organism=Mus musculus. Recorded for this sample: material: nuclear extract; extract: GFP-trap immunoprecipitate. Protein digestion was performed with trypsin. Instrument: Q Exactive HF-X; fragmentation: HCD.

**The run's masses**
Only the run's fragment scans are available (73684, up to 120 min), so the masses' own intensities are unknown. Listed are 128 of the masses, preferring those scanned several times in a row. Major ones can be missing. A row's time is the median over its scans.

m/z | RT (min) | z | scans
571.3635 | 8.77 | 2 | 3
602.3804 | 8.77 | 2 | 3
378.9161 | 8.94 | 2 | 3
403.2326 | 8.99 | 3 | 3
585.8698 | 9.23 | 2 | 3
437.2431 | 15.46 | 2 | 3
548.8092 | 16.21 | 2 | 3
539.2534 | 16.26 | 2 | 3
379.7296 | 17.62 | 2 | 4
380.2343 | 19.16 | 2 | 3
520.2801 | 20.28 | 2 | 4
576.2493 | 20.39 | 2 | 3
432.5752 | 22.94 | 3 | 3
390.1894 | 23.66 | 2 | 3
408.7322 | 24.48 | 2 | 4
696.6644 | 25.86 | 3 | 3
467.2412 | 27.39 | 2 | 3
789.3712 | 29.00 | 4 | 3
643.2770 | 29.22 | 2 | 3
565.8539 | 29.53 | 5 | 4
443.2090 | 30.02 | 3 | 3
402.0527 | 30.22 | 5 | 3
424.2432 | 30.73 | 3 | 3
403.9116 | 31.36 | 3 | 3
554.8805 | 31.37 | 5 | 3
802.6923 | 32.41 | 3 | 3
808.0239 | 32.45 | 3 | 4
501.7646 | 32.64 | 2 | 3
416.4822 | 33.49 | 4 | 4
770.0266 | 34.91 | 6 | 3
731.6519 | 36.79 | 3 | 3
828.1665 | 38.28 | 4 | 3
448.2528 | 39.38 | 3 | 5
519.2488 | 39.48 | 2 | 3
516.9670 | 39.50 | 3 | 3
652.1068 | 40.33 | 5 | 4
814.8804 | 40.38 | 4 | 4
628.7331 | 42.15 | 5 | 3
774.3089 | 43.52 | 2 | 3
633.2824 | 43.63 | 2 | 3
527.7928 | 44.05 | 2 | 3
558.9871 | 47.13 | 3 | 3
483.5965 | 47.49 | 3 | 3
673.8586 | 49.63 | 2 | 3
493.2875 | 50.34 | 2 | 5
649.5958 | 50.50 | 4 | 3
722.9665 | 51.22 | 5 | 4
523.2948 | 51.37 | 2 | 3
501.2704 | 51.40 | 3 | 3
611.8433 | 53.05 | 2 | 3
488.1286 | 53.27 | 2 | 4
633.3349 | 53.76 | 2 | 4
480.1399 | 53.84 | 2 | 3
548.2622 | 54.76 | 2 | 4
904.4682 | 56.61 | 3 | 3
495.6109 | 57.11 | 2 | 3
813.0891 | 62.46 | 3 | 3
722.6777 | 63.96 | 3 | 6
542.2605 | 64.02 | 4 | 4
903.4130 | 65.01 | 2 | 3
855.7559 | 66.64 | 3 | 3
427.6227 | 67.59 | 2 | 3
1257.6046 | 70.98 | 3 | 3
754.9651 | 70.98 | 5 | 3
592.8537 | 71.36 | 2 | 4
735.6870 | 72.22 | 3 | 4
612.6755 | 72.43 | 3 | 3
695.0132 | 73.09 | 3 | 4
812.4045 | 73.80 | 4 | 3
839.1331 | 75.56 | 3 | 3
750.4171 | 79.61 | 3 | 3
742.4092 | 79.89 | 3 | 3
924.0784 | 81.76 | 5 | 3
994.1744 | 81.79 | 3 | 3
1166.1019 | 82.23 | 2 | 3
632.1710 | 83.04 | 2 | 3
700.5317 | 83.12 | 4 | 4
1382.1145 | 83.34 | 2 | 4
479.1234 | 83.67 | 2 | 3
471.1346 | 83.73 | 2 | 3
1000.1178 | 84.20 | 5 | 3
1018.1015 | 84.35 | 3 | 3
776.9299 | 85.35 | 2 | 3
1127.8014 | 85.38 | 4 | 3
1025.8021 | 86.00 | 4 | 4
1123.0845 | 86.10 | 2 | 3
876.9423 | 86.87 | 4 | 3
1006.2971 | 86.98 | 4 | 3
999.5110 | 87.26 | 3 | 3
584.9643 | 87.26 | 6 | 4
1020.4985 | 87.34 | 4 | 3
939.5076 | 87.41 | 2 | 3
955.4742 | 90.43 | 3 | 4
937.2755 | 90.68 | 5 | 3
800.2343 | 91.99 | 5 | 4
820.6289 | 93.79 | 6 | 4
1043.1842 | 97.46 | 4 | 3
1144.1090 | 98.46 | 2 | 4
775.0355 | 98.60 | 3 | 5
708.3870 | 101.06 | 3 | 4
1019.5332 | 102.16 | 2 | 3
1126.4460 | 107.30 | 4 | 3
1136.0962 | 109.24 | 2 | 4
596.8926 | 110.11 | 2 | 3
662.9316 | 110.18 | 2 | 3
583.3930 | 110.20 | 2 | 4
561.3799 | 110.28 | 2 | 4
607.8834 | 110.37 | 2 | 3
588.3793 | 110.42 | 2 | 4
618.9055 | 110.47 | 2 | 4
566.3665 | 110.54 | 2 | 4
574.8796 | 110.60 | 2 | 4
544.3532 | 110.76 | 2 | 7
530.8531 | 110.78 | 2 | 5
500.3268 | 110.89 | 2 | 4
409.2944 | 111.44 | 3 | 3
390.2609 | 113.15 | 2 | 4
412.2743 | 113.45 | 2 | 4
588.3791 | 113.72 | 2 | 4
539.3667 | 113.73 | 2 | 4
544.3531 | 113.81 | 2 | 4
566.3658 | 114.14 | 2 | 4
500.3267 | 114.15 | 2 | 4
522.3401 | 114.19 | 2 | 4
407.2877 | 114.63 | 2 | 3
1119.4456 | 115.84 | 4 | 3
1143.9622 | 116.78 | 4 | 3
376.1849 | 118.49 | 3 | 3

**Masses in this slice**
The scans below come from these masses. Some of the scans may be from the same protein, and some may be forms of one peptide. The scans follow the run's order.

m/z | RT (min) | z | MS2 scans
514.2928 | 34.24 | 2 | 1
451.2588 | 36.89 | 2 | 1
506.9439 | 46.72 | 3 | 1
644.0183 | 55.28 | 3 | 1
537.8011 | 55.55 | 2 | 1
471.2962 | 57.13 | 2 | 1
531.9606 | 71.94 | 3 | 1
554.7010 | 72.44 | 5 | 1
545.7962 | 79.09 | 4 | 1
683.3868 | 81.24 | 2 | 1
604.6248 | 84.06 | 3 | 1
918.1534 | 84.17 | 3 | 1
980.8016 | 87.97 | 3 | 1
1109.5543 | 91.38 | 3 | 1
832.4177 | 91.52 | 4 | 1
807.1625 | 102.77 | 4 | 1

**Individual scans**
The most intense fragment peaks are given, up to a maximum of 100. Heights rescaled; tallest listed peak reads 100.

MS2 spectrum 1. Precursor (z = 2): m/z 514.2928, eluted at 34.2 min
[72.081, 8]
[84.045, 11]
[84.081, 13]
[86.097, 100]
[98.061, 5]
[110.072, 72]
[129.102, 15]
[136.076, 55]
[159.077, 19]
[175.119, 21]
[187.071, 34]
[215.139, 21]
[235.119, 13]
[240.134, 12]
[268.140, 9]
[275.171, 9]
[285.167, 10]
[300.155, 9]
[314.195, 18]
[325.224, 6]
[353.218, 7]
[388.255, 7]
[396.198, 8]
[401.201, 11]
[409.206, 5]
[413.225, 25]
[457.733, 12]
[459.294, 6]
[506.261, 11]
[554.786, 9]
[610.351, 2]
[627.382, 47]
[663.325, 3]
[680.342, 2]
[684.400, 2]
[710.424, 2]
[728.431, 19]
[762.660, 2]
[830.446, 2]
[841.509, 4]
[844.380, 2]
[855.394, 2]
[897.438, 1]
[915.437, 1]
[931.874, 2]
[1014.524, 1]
Proposed sequence: GEITPAAIQK
Probability correct: 99%
Peak assignments:
84.045 immonium E-H2O
84.081 immonium K-NH3
86.097 immonium L/I
129.102 y1-H2O
159.077 a2
187.071 b2
215.139 IT internal
240.134 PAA internal
275.171 y2
300.155 b3
314.195 y6++
353.218 PAAI internal
388.255 y3
401.201 b4
459.294 y4
610.351 y6-NH3
627.382 y6
710.424 y7-H2O
728.431 y7
841.509 y8

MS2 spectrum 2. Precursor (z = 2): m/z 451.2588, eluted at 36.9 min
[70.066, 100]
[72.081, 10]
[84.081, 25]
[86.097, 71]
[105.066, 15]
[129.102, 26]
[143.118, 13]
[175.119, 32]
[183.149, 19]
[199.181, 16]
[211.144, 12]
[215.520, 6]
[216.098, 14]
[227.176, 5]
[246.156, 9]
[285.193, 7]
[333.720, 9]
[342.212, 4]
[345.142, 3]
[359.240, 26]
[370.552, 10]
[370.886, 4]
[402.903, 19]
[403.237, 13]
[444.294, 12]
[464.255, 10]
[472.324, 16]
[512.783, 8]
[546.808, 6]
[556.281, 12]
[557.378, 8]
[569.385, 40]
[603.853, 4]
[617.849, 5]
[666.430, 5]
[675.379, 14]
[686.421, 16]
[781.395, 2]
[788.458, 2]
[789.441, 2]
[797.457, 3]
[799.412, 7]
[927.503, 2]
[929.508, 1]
Proposed sequence: SQELGLVR
Probability correct: 95%
Peak assignments:
72.081 immonium V
86.097 immonium L/I
175.119 y1
216.098 b2
345.142 b3
444.294 y4
557.378 y5
686.421 y6
797.457 y7-NH3
Likely also present: GLRNDKDKPLPPLLAR (4+), giving y2 246.156, y3 359.240, y4 472.324, b5 556.281, y6 666.430, b7 799.412, b8 927.503

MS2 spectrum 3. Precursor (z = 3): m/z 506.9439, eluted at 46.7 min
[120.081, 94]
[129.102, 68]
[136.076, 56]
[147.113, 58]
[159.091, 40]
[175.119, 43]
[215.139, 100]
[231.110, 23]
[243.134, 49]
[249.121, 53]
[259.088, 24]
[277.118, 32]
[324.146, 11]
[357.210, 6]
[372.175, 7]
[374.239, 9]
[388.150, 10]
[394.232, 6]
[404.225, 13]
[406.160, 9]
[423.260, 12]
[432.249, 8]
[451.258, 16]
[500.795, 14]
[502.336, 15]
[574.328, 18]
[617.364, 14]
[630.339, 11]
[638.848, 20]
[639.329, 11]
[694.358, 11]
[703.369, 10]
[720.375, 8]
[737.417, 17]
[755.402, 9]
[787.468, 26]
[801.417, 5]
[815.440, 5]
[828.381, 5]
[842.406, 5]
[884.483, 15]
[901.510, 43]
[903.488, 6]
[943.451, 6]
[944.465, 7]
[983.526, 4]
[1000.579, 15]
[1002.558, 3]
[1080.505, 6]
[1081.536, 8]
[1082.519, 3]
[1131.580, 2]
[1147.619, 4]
Proposed sequence: LEEFVNGLDKQVK
Probability correct: 99%
Peak assignments:
120.081 immonium F
129.102 y1-H2O
147.113 y1
215.139 a2
243.134 b2
277.118 EF internal
357.210 y3-NH3
372.175 b3
374.239 y3
388.150 EEF-H2O internal
406.160 EEF internal
451.258 y8++
500.795 y9++
502.336 y4
574.328 y10++
617.364 y5
630.339 y11-NH3++
638.848 y11++
694.358 y12-H2O++
703.369 y12++
787.468 y7
884.483 y8-NH3
901.510 y8
1000.579 y9

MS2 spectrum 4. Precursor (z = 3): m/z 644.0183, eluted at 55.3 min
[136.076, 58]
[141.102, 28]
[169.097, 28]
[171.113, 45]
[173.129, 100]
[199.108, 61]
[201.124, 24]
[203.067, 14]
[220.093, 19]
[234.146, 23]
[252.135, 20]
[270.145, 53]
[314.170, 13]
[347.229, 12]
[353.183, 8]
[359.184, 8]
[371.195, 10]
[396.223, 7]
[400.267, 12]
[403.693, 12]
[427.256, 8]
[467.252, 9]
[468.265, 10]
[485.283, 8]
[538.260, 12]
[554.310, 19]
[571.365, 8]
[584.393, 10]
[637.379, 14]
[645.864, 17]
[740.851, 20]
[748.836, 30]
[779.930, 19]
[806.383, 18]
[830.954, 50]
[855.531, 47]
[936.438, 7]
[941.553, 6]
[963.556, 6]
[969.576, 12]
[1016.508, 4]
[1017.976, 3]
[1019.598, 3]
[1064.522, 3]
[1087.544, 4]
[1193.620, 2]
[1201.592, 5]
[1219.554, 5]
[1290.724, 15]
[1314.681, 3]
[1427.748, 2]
Proposed sequence: TPAPATTPSHNPLANILSK
Probability correct: 90%
Peak assignments:
141.102 PA-CO internal
169.097 PA internal
171.113 a2
173.129 LS-CO internal
199.108 b2
201.124 LS internal
234.146 y2
252.135 b3-H2O
270.145 b3
347.229 y3
371.195 PATT internal
396.223 NPLA internal
538.260 b11++
554.310 y16+++
645.864 y12++
830.954 y16++
855.531 y8
969.576 y9
1290.724 y12

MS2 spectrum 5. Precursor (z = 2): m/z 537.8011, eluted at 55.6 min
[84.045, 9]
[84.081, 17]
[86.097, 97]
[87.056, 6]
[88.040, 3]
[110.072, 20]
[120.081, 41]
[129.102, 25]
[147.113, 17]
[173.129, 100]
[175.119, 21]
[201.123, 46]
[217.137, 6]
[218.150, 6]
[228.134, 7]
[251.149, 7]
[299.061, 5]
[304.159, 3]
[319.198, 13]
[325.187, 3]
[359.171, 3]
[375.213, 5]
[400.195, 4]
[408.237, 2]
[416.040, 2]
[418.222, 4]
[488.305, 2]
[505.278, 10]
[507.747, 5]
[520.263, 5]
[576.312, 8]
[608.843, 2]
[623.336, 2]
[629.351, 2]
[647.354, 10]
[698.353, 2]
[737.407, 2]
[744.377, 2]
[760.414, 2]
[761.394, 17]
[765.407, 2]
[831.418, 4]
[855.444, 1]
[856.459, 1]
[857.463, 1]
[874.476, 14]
Proposed sequence: SLLNAAWTAK
Probability correct: 99%
Peak assignments:
84.081 immonium K-NH3
86.097 immonium L/I
87.056 immonium N
129.102 y1-H2O
147.113 y1
173.129 a2
201.123 b2
218.150 y2
228.134 LN internal
319.198 y3
359.171 AWT internal
505.278 y4
576.312 y5
647.354 y6
744.377 y7-NH3
761.394 y7
856.459 y8-H2O
874.476 y8

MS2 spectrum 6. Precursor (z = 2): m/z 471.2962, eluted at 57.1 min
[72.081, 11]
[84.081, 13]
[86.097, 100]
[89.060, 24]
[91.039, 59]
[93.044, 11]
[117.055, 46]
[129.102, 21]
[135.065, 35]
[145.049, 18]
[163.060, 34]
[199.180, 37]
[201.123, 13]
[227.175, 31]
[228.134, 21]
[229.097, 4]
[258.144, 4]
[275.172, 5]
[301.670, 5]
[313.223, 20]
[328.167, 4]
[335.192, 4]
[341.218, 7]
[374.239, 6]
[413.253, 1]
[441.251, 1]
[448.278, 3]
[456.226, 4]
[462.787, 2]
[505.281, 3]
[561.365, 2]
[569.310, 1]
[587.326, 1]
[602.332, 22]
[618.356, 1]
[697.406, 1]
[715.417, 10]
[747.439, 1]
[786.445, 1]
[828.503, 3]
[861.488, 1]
Proposed sequence: ILLPMVQK
Probability correct: 99%
Peak assignments:
72.081 immonium V
84.081 immonium K-NH3
86.097 immonium L/I
129.102 y1-H2O
199.180 a2
227.175 b2
228.134 VQ internal
258.144 y2-NH3
275.172 y2
301.670 y5++
328.167 PMV internal
374.239 y3
441.251 LPMV internal
456.226 PMVQ internal
462.787 p-NH3++
505.281 y4
602.332 y5
715.417 y6
828.503 y7
Likely also present: LDIEHGEKVNWLLSTK (4+), giving y3 335.192, y4 448.278, y6 747.439, y7 861.488

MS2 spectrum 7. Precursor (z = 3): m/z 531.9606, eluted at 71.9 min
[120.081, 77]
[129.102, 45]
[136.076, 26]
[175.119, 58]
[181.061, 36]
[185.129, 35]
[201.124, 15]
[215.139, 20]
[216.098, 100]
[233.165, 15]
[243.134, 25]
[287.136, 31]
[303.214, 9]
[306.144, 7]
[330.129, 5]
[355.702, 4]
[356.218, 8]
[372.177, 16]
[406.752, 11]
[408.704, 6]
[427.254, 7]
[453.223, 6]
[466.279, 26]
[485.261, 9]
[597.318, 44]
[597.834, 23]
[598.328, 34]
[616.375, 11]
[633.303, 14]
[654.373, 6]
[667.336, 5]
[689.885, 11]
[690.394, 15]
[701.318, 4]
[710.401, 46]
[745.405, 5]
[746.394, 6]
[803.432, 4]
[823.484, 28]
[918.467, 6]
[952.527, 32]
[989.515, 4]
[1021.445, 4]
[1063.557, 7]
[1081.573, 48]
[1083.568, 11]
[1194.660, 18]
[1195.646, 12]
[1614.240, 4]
Proposed sequence: SQALIEELLMYKR
Probability correct: 99%
Peak assignments:
136.076 immonium Y
175.119 y1
185.129 AL internal
215.139 IE-CO internal
216.098 b2
243.134 IE internal
287.136 b3
303.214 y2
355.702 y5++
356.218 LIE internal
372.177 IEE internal
427.254 ALIE internal
466.279 y3
485.261 LIEE internal
597.318 y4
597.834 y9++
654.373 y10++
689.885 y11++
710.401 y5
745.405 y12-NH3++
823.484 y6
952.527 y7
1063.557 y8-H2O
1081.573 y8
1194.660 y9

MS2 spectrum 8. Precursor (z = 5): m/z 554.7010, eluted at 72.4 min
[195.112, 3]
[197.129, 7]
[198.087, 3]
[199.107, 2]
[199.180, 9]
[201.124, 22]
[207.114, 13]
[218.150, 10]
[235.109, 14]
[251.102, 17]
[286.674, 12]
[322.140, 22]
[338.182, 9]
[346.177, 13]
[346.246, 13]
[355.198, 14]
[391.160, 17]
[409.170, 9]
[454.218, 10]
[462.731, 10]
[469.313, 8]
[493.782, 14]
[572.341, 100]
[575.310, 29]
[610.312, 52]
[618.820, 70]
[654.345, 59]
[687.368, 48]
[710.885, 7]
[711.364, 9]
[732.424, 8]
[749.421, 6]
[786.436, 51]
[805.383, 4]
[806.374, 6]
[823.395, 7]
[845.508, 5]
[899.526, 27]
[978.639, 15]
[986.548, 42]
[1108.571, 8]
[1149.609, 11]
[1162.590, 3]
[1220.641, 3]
Proposed sequence: QNSKDIHTLAQLISAYSLVDPEKAK
Probability correct: 99%
Peak assignments:
201.124 y2-NH3
207.114 AY-CO internal
218.150 y2
235.109 AY internal
251.102 YS internal
286.674 y5++
322.140 SAY internal
346.246 y3
355.198 PEK internal
409.170 SAYS internal
454.218 b8-NH3++
462.731 b8++
493.782 y9++
572.341 y5
575.310 y10++
610.312 b11-NH3++
618.820 b11++
654.345 y12++
687.368 y6
710.885 y13++
786.436 y7
805.383 b7-H2O
806.374 b7-NH3
823.395 b7
899.526 y8
986.548 y9
1108.571 b10
1149.609 y10
1220.641 y11

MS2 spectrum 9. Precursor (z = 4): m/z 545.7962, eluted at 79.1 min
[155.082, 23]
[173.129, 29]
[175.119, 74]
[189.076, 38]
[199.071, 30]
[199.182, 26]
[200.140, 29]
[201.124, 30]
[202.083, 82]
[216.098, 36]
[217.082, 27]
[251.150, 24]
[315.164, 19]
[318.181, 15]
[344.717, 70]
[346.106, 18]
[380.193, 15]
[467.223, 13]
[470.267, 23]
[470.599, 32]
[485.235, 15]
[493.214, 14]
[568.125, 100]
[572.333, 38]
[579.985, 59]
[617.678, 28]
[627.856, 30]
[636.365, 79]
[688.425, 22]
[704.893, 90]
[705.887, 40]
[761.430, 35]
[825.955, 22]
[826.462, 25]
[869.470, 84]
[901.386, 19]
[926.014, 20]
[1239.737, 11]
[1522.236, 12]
Proposed sequence: GASNLSELHQLLNDIMIRR
Probability correct: 99%
Peak assignments:
173.129 LS-CO internal
175.119 y1
199.071 SE-H2O internal
201.124 LS internal
202.083 SN internal
216.098 b3
217.082 SE internal
251.150 LH internal
315.164 SNL internal
344.717 y5++
380.193 ELH internal
467.223 SELH internal
470.267 y11+++
470.599 y11+++ isotope
572.333 y9++
579.985 y14+++
617.678 y15+++
627.856 y10-NH3++
636.365 y10++
688.425 y5
704.893 y11++
761.430 y12++
825.955 y13++
826.462 y13++ isotope
869.470 y14++
926.014 y15++

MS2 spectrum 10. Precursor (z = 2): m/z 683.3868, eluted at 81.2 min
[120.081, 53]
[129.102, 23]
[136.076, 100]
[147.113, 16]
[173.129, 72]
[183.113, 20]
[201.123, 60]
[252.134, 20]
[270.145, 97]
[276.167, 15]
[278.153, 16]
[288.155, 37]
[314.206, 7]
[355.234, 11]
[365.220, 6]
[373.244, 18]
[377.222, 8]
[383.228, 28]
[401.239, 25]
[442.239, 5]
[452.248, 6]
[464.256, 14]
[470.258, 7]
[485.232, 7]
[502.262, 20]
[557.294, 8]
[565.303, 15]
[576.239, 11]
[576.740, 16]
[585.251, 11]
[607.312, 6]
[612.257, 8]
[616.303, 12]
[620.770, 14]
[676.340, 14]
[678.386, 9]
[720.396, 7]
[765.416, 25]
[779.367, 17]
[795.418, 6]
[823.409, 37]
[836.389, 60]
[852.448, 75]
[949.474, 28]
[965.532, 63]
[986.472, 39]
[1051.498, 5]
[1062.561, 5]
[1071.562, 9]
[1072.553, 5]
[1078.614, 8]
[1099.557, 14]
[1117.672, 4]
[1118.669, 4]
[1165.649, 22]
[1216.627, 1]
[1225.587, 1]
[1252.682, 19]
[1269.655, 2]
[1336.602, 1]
Proposed sequence: ISSILSSLTSVMK
Probability correct: 99%
Peak assignments:
129.102 y1-H2O
147.113 y1
173.129 a2
183.113 b2-H2O
201.123 b2
270.145 b3-H2O
278.153 y2
288.155 b3
314.206 SIL internal
373.244 a4
377.222 y3
383.228 b4-H2O
401.239 b4
464.256 y4
565.303 y5
678.386 y6
765.416 y7
852.448 y8
965.532 y9
1078.614 y10
1165.649 y11
1252.682 y12

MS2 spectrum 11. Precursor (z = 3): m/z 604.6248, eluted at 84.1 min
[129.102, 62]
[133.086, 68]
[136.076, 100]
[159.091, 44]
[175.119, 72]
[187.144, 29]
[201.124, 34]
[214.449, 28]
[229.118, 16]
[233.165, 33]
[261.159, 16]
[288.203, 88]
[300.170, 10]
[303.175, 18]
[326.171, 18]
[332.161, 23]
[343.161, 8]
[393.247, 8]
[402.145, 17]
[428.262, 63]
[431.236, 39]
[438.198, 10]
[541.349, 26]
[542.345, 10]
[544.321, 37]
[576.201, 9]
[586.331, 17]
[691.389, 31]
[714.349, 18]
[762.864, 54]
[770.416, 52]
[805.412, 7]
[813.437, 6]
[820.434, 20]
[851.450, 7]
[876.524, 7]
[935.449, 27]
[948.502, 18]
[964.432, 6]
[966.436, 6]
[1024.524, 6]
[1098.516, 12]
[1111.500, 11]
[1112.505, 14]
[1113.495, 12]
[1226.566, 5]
Proposed sequence: GPDPAYIYDEFLQQR
Probability correct: 99%
Peak assignments:
136.076 immonium Y
175.119 y1
303.175 y2
332.161 PAY internal
431.236 y3
438.198 b5
544.321 y4
691.389 y5
714.349 b7
820.434 y6
935.449 y7
1098.516 y8

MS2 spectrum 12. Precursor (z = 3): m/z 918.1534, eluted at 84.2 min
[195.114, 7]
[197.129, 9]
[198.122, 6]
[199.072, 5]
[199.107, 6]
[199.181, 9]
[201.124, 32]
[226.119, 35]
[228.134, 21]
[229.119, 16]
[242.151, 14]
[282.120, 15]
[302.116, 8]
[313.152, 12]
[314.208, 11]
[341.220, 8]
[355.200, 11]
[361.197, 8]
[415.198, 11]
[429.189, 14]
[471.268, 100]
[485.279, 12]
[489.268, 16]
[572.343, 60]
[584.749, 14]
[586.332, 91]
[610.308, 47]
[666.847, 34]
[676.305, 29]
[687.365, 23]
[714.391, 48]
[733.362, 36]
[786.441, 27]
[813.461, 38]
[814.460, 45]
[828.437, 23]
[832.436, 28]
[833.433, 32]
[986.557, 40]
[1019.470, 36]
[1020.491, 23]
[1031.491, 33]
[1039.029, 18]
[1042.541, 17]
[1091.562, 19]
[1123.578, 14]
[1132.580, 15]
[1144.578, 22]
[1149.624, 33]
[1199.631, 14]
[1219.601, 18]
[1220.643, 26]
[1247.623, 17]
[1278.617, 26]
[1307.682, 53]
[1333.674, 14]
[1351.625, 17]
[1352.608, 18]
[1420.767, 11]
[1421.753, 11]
Compared with scan 8, the neutral mass is about 17.03 Da lighter. Shared peaks include scan 8's y5, y6, y7, y9, y10 and y11. Shifted by that mass, divided by the ion's charge: that scan's b10 to 1091.562, b11++ to 610.308.
Proposed sequence: [Gln->pyro-Glu]-QNSKDIHTLAQLISAYSLVDPEKAK
Probability correct: 90%
Peak assignments:
201.124 y2-NH3
314.208 LIS internal
355.200 PEK internal
572.343 y5
610.308 b11++
666.847 b12++
687.365 y6
714.391 b13-H2O++
786.441 y7
986.557 y9
1020.491 b9
1091.562 b10
1132.580 y10-NH3
1149.624 y10
1219.601 b11
1220.643 y11
1307.682 y12
1420.767 y13

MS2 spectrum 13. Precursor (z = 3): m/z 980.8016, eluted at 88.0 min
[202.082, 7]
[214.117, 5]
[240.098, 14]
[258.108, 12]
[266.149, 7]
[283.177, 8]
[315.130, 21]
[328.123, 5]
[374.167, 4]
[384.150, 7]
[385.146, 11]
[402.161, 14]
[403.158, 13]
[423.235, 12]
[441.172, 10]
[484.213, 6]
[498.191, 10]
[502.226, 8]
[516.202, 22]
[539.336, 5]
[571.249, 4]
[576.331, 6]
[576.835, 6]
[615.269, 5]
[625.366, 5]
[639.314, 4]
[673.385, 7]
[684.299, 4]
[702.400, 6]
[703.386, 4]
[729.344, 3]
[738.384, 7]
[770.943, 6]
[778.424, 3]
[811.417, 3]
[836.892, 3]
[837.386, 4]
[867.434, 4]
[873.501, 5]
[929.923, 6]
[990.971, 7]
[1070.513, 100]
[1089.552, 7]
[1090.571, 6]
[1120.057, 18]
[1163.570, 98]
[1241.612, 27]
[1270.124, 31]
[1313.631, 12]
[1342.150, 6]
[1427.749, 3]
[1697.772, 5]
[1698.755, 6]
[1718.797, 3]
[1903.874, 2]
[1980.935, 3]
Proposed sequence: [Acetyl]-ASGGSGGVSVPALWSEVNRYGQNSDFTR
Probability correct: 90%
Peak assignments:
202.082 NS internal
214.117 VN internal
240.098 b3-H2O
258.108 b3
315.130 b4
374.167 a5
384.150 b5-H2O
402.161 b5
403.158 WSE internal
423.235 y3
441.172 b6-H2O
498.191 b7-H2O
502.226 WSEV internal
516.202 b7
615.269 b8
684.299 b9-H2O
836.892 y14++
837.386 y14++ isotope
929.923 y15++
1070.513 y18++
1120.057 y19++
1163.570 y20++
1241.612 y22++
1270.124 y23++
1313.631 y24++
1342.150 y25++

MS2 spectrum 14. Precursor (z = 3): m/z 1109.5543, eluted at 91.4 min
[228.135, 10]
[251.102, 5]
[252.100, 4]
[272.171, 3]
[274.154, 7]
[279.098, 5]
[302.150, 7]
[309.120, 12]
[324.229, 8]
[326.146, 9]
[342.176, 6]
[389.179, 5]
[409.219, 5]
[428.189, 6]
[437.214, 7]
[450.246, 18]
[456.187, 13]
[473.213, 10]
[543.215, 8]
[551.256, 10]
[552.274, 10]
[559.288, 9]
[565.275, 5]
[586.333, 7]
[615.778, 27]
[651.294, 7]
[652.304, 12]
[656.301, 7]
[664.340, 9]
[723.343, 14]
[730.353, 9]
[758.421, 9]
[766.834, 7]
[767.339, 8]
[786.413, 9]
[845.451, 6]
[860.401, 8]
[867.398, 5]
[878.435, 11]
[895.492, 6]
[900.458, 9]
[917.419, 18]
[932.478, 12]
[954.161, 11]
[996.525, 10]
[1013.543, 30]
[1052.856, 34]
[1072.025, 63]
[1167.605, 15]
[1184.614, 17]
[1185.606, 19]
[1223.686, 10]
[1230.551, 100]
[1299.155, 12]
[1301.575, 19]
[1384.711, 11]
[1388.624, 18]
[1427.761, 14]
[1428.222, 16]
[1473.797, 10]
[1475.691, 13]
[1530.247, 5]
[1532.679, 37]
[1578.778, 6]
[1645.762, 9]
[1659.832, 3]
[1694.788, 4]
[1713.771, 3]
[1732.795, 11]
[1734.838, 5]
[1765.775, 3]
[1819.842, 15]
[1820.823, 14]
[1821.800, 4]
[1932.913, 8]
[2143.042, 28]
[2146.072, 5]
Proposed sequence: GNPGFSGLNLNIPILSSLGSSAPSEGHASDFQR
Probability correct: 99%
Peak assignments:
228.135 LN internal
252.100 b3-NH3
302.150 PGF internal
309.120 b4-NH3
324.229 IPI internal
326.146 b4
342.176 NLN internal
389.179 PGFS internal
450.246 y3
456.187 b5-NH3
473.213 b5
543.215 b6-NH3
559.288 PGFSGL internal
565.275 y4
615.778 y11++
651.294 y12++
652.304 y5
723.343 y6
730.353 b8
766.834 y15++
767.339 y15++ isotope
860.401 y7
917.419 y8
1072.025 y21++
1184.614 b12
1185.606 y23++
1230.551 y11
1299.155 y25++
1301.575 y12
1388.624 y13
1532.679 y15
1645.762 y16
1732.795 y17
1819.842 y18
1932.913 y19
2143.042 y21

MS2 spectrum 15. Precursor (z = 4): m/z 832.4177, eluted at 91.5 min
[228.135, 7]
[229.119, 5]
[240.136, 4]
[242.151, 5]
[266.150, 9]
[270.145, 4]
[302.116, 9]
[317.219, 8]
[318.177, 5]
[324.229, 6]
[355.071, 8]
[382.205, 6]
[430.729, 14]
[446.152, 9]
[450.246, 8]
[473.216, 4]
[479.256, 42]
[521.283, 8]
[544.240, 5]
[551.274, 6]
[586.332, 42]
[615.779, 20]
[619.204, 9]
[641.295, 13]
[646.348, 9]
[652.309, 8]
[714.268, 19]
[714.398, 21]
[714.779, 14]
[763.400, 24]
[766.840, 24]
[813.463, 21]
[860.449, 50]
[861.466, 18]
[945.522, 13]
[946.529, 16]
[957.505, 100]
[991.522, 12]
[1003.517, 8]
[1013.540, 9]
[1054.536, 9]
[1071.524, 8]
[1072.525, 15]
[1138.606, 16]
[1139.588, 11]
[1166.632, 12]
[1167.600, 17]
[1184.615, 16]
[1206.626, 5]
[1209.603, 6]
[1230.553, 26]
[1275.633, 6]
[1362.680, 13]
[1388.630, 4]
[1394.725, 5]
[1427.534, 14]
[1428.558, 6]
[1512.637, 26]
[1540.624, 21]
The same neutral mass as scan 14, in a different charge state and at about the same time. Recurring here: scan 14's b5, b12, y3, y5, y11, y11++, y13 and y15++.
Proposed sequence: GNPGFSGLNLNIPILSSLGSSAPSEGHASDFQR
Probability correct: 90%
Peak assignments:
450.246 y3
473.216 b5
615.779 y11++
652.309 y5
766.840 y15++
1071.524 b11
1184.615 b12
1230.553 y11
1388.630 y13

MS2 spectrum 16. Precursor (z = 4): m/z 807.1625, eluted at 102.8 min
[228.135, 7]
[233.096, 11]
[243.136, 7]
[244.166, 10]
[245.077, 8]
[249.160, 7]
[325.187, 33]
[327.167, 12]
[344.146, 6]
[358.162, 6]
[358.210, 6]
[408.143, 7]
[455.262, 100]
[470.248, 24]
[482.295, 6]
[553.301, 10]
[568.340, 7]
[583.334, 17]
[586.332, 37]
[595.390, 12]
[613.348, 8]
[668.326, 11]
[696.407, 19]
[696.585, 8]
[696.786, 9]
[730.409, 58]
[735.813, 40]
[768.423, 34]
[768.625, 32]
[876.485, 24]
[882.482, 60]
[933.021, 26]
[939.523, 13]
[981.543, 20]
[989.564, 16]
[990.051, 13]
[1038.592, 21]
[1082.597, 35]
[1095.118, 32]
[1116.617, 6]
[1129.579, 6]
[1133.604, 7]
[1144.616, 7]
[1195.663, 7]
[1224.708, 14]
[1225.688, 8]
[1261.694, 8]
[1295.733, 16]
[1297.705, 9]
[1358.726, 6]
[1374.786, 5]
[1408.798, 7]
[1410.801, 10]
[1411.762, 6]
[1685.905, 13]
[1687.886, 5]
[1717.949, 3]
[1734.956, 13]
Proposed sequence: FAIDEYSDMVAVAKPMVYITVGELIGTHR
Probability correct: 90%
Peak assignments:
358.162 IDE internal
408.143 DEY internal
470.248 y4
583.334 y5
696.407 y6
882.482 y8
981.543 y9
1082.597 y10
1195.663 y11
1358.726 y12
1685.905 y15

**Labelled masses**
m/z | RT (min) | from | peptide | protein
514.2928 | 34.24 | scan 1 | GEITPAAIQK | Ss18
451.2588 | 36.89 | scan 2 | SQELGLVR | Iqgap3
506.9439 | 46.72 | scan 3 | LEEFVNGLDKQVK | Rprd2
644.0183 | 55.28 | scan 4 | TPAPATTPSHNPLANILSK | Rprd2
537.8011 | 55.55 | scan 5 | SLLNAAWTAK | Zranb3
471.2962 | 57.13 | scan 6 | ILLPMVQK | Zranb3
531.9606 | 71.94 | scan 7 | SQALIEELLMYKR | Rprd2
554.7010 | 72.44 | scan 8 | QNSKDIHTLAQLISAYSLVDPEKAK | Srp72
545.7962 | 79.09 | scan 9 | GASNLSELHQLLNDIMIRR | Zranb3
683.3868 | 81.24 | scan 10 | ISSILSSLTSVMK | Rprd2
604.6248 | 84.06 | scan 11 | GPDPAYIYDEFLQQR | Gse1
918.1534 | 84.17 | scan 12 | [Gln->pyro-Glu]-QNSKDIHTLAQLISAYSLVDPEKAK | Srp72
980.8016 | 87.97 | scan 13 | [Acetyl]-ASGGSGGVSVPALWSEVNRYGQNSDFTR | Srp72
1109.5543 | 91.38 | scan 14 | GNPGFSGLNLNIPILSSLGSSAPSEGHASDFQR | Rprd2
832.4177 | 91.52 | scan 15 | GNPGFSGLNLNIPILSSLGSSAPSEGHASDFQR | Rprd2
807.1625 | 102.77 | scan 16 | FAIDEYSDMVAVAKPMVYITVGELIGTHR | Iqgap3

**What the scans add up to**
- Scans 2 and 16: 2 peptides of IQ motif containing GTPase activating protein 3 (Iqgap3, F8VQ29). These scans cover residues 346-353 and 1264-1292 of its 1632 residues.
- Scans 3, 4, 7, 10, 14 and 15: 5 peptides of Regulation of nuclear pre-mRNA domain-containing protein 2 (Rprd2, Q6NXI6). These scans cover residues 208-220, 268-280, 475-487, 514-532 and 697-729 of its 1469 residues.
- Scans 5, 6 and 9: 3 peptides of DNA annealing helicase and endonuclease ZRANB3 (Zranb3, Q6NZP1). These scans cover residues 172-179, 238-256 and 979-988 of its 1069 residues.
- Scans 8, 12 and 13: 2 peptides of Signal recognition particle subunit SRP72 (Srp72, F8VQC1). These scans cover residues 2-29 and 476-500 of its 671 residues.